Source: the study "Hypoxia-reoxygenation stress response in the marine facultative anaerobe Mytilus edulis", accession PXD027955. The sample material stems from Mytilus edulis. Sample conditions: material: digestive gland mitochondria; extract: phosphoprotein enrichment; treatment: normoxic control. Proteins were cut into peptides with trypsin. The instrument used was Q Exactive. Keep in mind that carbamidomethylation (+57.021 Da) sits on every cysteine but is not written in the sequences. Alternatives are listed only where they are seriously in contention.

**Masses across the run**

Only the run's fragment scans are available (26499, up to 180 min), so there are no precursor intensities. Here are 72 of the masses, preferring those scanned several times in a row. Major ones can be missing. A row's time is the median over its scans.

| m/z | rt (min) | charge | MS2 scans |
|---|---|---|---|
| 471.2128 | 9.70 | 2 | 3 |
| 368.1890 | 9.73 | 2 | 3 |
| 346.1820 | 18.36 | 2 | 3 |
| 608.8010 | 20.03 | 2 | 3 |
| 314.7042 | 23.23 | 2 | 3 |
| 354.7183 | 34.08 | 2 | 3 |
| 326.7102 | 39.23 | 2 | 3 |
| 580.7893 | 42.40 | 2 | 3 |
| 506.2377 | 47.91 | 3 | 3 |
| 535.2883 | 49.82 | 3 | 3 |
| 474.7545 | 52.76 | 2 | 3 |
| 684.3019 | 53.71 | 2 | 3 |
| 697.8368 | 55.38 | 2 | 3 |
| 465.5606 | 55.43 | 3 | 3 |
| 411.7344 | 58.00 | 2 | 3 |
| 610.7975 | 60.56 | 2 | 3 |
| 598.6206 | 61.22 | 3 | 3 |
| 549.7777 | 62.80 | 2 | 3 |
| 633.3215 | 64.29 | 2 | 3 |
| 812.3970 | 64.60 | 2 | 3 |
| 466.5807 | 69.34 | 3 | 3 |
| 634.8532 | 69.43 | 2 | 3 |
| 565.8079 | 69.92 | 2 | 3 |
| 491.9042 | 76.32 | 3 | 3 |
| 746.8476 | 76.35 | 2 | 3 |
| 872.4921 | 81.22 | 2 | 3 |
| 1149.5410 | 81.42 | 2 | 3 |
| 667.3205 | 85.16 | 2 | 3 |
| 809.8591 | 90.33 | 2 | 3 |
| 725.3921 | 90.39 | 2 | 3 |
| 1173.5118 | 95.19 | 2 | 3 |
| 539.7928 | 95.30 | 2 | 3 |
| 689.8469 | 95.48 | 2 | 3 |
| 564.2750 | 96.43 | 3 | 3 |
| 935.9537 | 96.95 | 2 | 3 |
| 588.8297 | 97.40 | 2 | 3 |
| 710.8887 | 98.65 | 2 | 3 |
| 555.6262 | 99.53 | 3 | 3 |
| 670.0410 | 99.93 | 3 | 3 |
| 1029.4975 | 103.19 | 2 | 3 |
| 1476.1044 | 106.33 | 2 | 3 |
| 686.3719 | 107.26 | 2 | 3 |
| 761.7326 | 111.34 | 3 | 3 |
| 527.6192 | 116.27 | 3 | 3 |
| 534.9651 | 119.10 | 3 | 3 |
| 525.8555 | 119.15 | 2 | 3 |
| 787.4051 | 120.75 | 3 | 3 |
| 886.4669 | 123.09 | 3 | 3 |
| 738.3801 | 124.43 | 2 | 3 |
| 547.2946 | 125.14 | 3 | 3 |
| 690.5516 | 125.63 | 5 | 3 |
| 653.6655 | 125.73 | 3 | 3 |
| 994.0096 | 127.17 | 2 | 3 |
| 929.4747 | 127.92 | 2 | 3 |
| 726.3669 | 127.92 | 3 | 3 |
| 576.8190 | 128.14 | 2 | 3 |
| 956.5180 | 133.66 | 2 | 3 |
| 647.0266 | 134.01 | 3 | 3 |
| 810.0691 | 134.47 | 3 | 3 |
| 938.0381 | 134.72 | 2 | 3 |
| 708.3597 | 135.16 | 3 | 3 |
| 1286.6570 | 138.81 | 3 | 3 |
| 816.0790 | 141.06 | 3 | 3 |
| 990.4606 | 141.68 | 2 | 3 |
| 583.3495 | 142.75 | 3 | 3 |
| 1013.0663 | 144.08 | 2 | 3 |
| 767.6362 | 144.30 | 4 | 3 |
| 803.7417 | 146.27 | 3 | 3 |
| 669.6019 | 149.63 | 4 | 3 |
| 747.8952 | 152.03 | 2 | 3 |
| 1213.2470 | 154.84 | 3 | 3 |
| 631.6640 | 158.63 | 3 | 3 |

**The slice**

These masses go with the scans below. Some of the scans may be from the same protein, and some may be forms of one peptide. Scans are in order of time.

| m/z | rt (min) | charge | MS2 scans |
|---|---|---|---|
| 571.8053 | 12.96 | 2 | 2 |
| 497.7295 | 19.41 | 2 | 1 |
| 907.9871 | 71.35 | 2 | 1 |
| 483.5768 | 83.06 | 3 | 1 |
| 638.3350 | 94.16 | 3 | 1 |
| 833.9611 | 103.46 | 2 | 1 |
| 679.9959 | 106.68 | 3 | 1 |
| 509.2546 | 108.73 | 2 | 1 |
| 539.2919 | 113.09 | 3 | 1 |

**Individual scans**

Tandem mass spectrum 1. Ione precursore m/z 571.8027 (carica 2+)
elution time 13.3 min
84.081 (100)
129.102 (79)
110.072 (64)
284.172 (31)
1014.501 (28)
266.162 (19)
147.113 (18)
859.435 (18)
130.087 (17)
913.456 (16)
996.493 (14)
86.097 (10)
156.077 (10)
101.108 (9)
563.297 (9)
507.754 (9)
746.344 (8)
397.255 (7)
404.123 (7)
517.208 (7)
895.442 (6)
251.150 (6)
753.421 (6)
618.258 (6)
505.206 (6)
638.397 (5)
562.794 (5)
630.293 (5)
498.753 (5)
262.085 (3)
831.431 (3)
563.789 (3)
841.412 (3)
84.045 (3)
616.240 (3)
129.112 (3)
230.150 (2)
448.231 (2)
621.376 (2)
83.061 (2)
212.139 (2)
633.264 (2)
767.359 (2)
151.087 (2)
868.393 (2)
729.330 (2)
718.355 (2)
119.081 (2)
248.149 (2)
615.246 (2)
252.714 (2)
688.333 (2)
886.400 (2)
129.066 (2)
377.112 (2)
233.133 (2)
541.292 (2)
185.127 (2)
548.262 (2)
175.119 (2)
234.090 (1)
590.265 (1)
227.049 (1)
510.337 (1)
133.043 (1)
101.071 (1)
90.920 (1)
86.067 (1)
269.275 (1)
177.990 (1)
Sequences that fit:
1. KTCDQLLHK 99%
From: proton-translocating NAD(P)(+) transhydrogenase (MEDL_67650, A0A8S3VGK0)
Matched peaks: y1 147.113, y2 284.172, y3 397.255, y4 510.337, y5 638.397, y6 753.421, y7 913.456, y8 1014.501, y8++ 507.754, b2 230.150, b4 505.206, b5 633.264, b6 746.344, b7 859.435, b8 996.493, b8++ 498.753, y1-H2O 129.102, y1-NH3 130.087, y2-H2O 266.162, y5-NH3 621.376, y7-H2O 895.442, y7-H2O++ 448.231, b2-H2O 212.139, b5-H2O 615.246, b5-NH3 616.240, b6-NH3 729.330, b7-H2O 841.412, a1 101.108, a6 718.355, precursor-H2O++ 562.794, precursor-NH3++ 563.297, internal-TC-CO 234.090, internal-LH 251.150, internal-TC 262.085, internal-TCD 377.112, internal-CDQ 404.123, internal-CDQL 517.208, imm. Q-NH3 84.045, imm. K-NH3 84.081, imm. L/I 86.097, imm. Q 101.071, imm. H 110.072, imm. C(cam) 133.043

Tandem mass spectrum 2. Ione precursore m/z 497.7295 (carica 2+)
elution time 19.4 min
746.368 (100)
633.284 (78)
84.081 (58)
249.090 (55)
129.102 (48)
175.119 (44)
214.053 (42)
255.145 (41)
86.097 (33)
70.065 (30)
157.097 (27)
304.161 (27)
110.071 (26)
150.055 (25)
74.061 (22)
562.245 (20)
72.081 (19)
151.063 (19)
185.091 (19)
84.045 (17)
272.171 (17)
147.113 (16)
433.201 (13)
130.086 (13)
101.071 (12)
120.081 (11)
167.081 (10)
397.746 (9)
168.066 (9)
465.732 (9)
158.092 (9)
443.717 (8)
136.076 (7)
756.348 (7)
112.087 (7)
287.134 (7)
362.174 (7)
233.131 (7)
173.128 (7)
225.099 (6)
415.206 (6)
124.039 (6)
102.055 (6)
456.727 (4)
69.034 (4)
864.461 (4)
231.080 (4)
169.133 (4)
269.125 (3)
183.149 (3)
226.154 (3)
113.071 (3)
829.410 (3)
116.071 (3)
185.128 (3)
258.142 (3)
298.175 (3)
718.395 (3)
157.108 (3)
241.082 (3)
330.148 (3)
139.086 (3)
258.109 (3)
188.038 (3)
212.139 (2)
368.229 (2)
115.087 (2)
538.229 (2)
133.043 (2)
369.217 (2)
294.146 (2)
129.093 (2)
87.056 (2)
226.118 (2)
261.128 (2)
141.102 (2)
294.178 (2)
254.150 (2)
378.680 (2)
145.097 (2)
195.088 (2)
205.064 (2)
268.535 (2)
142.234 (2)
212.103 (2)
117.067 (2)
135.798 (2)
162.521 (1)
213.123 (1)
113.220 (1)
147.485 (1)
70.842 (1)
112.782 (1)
Sequences that fit:
1. TM(ox)IAEEER 99%
From: COP9 signalosome complex subunit 4 (MEDL_24758, A0A8S3RWI4)
Matched peaks: y1 175.119, y2 304.161, y3 433.201, y5 633.284, y6 746.368, b2 249.090, b3 362.174, y1-H2O 157.108, y1-NH3 158.092, y2-NH3 287.134, y7-CH4SO 829.410, b2-CH4SO 185.091, b2-H2O 231.080, b3-CH4SO 298.175, a1 74.061, precursor-CH4SO++ 465.732, imm. E-H2O 84.045, imm. L/I 86.097, imm. E 102.055, imm. R-NH3 112.087

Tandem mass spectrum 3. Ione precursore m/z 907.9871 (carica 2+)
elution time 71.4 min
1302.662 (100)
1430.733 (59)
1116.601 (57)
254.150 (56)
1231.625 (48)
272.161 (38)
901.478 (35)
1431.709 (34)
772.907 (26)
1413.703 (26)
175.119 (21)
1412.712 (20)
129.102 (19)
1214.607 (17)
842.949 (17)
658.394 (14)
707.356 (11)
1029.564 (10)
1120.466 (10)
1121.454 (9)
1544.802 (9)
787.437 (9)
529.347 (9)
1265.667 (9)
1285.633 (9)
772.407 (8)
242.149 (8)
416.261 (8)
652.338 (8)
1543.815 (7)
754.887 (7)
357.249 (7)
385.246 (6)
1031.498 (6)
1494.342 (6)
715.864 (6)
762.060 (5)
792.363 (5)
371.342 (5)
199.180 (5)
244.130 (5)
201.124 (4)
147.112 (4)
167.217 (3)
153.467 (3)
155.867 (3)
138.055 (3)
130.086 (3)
Sequences that fit:
1. ASLLQADSKNEELQIR 99%
From: COP9 signalosome complex subunit 4 (MEDL_24758, A0A8S3RWI4)
Matched peaks: y1 175.119, y3 416.261, y4 529.347, y5 658.394, y6 787.437, y7 901.478, y8 1029.564, y9 1116.601, y10 1231.625, y11 1302.662, y12 1430.733, y12++ 715.864, y13 1543.815, y13++ 772.407, b3 272.161, b4 385.246, y10-NH3 1214.607, y11-NH3 1285.633, y12-H2O 1412.712, y12-NH3 1413.703, y12-NH3++ 707.356, b3-H2O 254.150, a4 357.249, internal-SL 201.124, internal-LQ 242.149

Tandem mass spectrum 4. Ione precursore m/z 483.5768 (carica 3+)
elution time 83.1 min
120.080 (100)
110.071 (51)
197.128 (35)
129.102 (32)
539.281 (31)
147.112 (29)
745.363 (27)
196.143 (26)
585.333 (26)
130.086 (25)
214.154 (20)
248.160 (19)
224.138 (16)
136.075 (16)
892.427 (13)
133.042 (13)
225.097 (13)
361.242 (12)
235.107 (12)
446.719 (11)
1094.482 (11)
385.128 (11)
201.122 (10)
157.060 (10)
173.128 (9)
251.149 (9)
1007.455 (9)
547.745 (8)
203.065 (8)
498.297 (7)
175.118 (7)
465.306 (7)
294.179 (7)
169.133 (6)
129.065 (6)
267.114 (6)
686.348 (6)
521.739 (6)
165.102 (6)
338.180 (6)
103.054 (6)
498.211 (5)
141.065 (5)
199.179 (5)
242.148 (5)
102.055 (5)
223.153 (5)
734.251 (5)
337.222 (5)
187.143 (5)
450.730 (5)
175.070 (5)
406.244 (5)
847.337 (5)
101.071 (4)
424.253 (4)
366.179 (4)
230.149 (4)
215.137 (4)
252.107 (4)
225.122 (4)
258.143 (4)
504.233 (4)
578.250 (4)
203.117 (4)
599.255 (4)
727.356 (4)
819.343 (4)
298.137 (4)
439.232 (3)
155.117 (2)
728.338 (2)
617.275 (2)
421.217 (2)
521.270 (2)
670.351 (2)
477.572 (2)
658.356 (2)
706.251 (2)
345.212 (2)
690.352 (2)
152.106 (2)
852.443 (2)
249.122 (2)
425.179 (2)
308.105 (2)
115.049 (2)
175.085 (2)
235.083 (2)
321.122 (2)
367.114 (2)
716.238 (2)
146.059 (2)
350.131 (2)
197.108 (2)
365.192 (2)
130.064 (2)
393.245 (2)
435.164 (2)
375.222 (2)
Sequences that fit:
1. QLLSDFCSHLTK 99%
From: COP9 signalosome complex subunit 4 (MEDL_24758, A0A8S3RWI4)
Matched peaks: y1 147.112, y2 248.160, y3 361.242, y4 498.297, y5 585.333, y6 745.363, y7 892.427, y7++ 446.719, y8 1007.455, y8++ 504.233, y9 1094.482, y9++ 547.745, b2 242.148, y1-H2O 129.102, y1-NH3 130.086, y2-H2O 230.149, y6-H2O 727.356, y6-NH3 728.338, b2-H2O 224.138, b2-NH3 225.122, b3-H2O 337.222, b4-H2O 424.253, b5-H2O 539.281, b6-H2O 686.348, a1 101.071, a2 214.154, precursor-H2O+++ 477.572, internal-LS-CO 173.128, internal-SD-CO 175.070, internal-LT-CO 187.143, internal-LT-H2O 197.128, internal-LS 201.122, internal-SD 203.065, internal-LT 215.137, internal-HL-CO 223.153, internal-SH 225.097, internal-HL 251.149, internal-FC 308.105, internal-SHL 338.180, internal-SDF 350.131, internal-CSH-H2O 367.114, internal-CSH 385.128, internal-CSHL 498.211, imm. H 110.071, imm. F 120.080, imm. C(cam) 133.042

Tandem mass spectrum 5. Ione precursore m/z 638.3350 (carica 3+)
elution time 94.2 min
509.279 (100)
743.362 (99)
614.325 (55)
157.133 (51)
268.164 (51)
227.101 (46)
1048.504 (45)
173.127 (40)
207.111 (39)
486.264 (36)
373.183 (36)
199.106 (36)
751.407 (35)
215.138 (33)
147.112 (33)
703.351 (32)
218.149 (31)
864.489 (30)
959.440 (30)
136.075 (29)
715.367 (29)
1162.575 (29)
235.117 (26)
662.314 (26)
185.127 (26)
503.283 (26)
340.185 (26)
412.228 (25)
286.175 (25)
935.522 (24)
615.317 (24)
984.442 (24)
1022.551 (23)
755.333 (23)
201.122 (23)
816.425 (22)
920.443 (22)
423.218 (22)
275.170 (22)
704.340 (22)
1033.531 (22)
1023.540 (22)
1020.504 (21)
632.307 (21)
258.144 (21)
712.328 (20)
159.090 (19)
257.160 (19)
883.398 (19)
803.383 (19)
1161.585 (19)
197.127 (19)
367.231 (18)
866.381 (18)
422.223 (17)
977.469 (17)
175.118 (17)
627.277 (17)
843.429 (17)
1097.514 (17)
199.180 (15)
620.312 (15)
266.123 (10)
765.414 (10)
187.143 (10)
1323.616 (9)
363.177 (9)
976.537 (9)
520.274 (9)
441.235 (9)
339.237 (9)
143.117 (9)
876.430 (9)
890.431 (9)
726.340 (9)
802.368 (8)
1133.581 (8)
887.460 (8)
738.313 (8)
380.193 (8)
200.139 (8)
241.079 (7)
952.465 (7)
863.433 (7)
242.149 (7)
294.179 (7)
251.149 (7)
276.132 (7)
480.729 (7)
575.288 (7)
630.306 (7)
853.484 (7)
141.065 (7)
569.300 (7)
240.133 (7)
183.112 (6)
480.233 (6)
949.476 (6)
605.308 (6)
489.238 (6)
Sequences that fit:
1. RTDLQEFSALLEPHQK isolated at M+1 99%
From: COP9 signalosome complex subunit 4 (MEDL_24758, A0A8S3RWI4)
Matched peaks: y1 147.112, y2 275.170, y3 412.228, y4 509.279, y6 751.407, y7 864.489, y8 935.522, y9 1022.551, b3 373.183, b4 486.264, b5 614.325, b6 743.362, b7 890.431, b8 977.469, b8++ 489.238, b9 1048.504, b10 1161.585, y2-H2O 257.160, y2-NH3 258.144, y5-H2O 620.312, b6-NH3 726.340, b6-H2O++ 363.177, b8-H2O 959.440, b8-H2O++ 480.233, b8-NH3++ 480.729, a6 715.367, a9 1020.504, a10 1133.581, internal-LEP 340.185

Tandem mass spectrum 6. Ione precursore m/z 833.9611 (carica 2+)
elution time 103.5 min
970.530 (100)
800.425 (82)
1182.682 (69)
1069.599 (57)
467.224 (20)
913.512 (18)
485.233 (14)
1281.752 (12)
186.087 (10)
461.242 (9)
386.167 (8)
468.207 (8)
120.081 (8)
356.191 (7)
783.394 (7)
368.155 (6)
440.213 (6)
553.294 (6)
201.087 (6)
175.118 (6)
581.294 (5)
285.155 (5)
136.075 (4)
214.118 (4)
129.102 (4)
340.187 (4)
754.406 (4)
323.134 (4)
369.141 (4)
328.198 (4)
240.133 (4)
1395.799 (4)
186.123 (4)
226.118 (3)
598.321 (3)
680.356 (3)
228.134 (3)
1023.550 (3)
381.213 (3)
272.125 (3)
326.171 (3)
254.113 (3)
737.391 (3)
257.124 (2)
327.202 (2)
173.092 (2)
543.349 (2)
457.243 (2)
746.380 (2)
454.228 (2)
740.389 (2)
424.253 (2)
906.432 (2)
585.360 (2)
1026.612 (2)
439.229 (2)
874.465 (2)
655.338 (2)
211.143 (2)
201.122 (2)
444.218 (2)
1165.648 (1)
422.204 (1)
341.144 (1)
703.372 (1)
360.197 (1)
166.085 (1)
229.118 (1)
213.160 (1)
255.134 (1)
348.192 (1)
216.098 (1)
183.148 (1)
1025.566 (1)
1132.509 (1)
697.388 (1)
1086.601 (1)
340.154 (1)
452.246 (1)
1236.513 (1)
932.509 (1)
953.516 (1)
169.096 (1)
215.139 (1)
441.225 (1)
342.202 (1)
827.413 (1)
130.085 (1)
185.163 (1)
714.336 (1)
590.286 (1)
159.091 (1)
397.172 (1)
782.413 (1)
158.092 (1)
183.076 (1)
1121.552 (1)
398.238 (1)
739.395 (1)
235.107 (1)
Sequences that fit:
1. EAANVLVGIPLETGQR 99%
From: COP9 signalosome complex subunit 4 (MEDL_24758, A0A8S3RWI4)
Matched peaks: y1 175.118, y3 360.197, y4 461.242, y5 590.286, y6 703.372, y7 800.425, y8 913.512, y9 970.530, y10 1069.599, y11 1182.682, y12 1281.752, y13 1395.799, b2 201.087, b3 272.125, b4 386.167, b5 485.233, b6 598.321, b7 697.388, b8 754.406, y1-NH3 158.092, y4-NH3 444.218, y7-H2O 782.413, y7-NH3 783.394, y9-NH3 953.516, y11-NH3 1165.648, b2-H2O 183.076, b3-H2O 254.113, b4-H2O 368.155, b4-NH3 369.141, b5-H2O 467.224, b5-NH3 468.207, b6-NH3 581.294, b7-NH3 680.356, b8-NH3 737.391, a2 173.092, a5 457.243, internal-IP-CO 183.148, internal-VL-CO 185.163, internal-AN 186.087, internal-NV-CO 186.123, internal-IP 211.143, internal-VL 213.160, internal-NV 214.118, internal-AAN 257.124, internal-ANV 285.155, internal-NVL 327.202, internal-PLE 340.187, internal-AANV 356.191, internal-ANVL 398.238

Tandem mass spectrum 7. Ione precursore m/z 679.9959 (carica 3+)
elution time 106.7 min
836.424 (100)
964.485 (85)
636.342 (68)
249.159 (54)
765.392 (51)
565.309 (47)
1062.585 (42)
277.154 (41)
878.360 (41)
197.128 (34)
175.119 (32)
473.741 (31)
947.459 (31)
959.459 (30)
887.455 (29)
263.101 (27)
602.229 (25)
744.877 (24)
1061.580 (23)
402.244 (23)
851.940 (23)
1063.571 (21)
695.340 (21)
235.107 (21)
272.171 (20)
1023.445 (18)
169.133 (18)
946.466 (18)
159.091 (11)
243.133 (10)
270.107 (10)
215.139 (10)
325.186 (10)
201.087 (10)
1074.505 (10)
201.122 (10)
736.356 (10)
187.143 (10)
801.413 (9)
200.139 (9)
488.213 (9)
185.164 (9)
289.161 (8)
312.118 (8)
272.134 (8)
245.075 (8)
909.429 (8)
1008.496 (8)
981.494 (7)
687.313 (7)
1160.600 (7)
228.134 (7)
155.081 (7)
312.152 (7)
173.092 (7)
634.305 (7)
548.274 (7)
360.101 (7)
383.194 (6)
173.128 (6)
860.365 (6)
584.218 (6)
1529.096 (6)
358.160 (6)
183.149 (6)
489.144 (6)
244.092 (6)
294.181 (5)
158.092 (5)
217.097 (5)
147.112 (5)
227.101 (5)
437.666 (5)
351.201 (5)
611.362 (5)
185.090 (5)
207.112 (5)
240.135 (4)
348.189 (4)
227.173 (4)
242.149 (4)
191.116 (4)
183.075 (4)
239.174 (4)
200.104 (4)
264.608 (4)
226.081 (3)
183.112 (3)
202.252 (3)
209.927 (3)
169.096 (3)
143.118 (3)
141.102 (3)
Sequences that fit:
1. LYLEDEDPVQAEAYINR 99%
From: COP9 signalosome complex subunit 4 (MEDL_24758, A0A8S3RWI4)
Matched peaks: y1 175.119, y2 289.161, y3 402.244, y4 565.309, y5 636.342, y6 765.392, y6++ 383.194, y7 836.424, y8 964.485, y10 1160.600, b2 277.154, b5 634.305, b7 878.360, b9 1074.505, y1-NH3 158.092, y2-NH3 272.134, y4-NH3 548.274, y8-H2O 946.466, y8-NH3 947.459, y8-H2O++ 473.741, b7-H2O 860.365, a2 249.159, internal-PV-CO 169.133, internal-AE-CO 173.092, internal-AE-H2O 183.075, internal-PV 197.128, internal-QA 200.104, internal-VQ-CO 200.139, internal-AE 201.087, internal-AY-CO 207.112, internal-LE-CO 215.139, internal-VQ 228.134, internal-AY 235.107, internal-LE 243.133, internal-ED 245.075, internal-DPV 312.152, internal-PVQ 325.186, internal-AYI 348.189, internal-LED 358.160, internal-DED 360.101, internal-EDED 489.144

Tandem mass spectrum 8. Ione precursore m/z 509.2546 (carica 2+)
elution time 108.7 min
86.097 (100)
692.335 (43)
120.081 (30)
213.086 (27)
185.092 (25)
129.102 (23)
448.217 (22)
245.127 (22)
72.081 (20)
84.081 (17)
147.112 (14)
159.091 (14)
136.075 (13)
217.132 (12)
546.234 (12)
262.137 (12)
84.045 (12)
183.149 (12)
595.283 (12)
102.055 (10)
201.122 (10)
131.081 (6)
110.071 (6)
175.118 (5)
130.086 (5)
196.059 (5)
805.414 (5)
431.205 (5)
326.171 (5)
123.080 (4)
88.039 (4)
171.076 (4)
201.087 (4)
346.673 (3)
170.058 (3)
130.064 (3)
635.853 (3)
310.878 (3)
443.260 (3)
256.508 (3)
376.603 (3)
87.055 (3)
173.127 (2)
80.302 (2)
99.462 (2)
Sequences that fit:
1. DPLPFWDK 99%
From: COP9 signalosome complex subunit 4 (MEDL_24758, A0A8S3RWI4)
Matched peaks: y1 147.112, y2 262.137, y3 448.217, y4 595.283, y5 692.335, y5++ 346.673, y6 805.414, b2 213.086, b3 326.171, y1-H2O 129.102, y1-NH3 130.086, a1 88.039, a2 185.092, internal-PF-CO 217.132, internal-PF 245.127, internal-PFW 431.205, internal-PFWD 546.234, imm. K-NH3 84.081, imm. L/I 86.097, imm. F 120.081, imm. W 159.091

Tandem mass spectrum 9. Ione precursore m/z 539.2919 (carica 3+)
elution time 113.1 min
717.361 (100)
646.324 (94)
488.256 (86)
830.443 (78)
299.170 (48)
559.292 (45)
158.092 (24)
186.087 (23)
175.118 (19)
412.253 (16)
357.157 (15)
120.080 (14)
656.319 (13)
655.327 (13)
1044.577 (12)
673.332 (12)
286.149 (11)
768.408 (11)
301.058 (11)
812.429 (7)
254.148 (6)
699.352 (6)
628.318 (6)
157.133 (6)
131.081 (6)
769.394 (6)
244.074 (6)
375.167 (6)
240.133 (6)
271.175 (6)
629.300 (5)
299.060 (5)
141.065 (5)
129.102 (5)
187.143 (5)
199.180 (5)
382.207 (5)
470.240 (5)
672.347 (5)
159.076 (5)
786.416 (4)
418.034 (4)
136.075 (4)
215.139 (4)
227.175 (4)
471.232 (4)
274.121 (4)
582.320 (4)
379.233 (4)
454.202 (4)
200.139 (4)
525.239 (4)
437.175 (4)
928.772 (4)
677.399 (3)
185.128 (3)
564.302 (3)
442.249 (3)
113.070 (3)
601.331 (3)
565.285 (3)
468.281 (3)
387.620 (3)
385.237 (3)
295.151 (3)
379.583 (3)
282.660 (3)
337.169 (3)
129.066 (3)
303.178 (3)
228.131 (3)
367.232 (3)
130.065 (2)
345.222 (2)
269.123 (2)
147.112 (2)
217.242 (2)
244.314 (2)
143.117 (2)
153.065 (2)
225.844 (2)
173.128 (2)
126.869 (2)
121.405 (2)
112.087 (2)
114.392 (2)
Sequences that fit:
1. NALICTILASAGQQR 99%
From: COP9 signalosome complex subunit 4 (MEDL_24758, A0A8S3RWI4)
Matched peaks: y1 175.118, y2 303.178, y4 488.256, y5 559.292, y6 646.324, y7 717.361, y8 830.443, y10 1044.577, b2 186.087, b3 299.170, b4 412.253, b6 673.332, b7 786.416, y2-NH3 286.149, y4-NH3 471.232, y6-H2O 628.318, y6-NH3 629.300, y7-H2O 699.352, y8-H2O 812.429, b6-H2O 655.327, b7-H2O 768.408, b7-NH3 769.394, a2 158.092, a3 271.175, internal-AG 129.066, internal-AS-CO 131.081, internal-AS-H2O 141.065, internal-AL-CO 157.133, internal-AS 159.076, internal-AL 185.128, internal-TI-CO 187.143, internal-LI-CO 199.180, internal-TI 215.139, internal-LI 227.175, internal-IC 274.121, internal-ICT-H2O 357.157, internal-ICT 375.167, imm. R-NH3 112.087

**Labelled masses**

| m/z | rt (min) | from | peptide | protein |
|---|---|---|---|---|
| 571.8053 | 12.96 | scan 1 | KTCDQLLHK | proton-translocating NAD(P)(+) transhydrogenase (A0A8S3VGK0) |
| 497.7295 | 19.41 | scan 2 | TM(ox)IAEEER | COP9 signalosome complex subunit 4 (A0A8S3RWI4) |
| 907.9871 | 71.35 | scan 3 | ASLLQADSKNEELQIR | COP9 signalosome complex subunit 4 (A0A8S3RWI4) |
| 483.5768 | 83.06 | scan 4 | QLLSDFCSHLTK | COP9 signalosome complex subunit 4 (A0A8S3RWI4) |
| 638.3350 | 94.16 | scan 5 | RTDLQEFSALLEPHQK isolated at M+1 | COP9 signalosome complex subunit 4 (A0A8S3RWI4) |
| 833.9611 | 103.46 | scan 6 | EAANVLVGIPLETGQR | COP9 signalosome complex subunit 4 (A0A8S3RWI4) |
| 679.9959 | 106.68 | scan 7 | LYLEDEDPVQAEAYINR | COP9 signalosome complex subunit 4 (A0A8S3RWI4) |
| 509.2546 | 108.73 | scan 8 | DPLPFWDK | COP9 signalosome complex subunit 4 (A0A8S3RWI4) |
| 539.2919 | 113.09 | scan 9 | NALICTILASAGQQR | COP9 signalosome complex subunit 4 (A0A8S3RWI4) |

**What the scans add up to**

- Scans 2, 3, 4, 5, 6, 7, 8 and 9: 8 peptides of COP9 signalosome complex subunit 4 (MEDL_24758, A0A8S3RWI4). These scans cover residues 577-588, 635-650, 667-699, 728-735, 741-755, 788-803 and 878-885 of its 920 residues.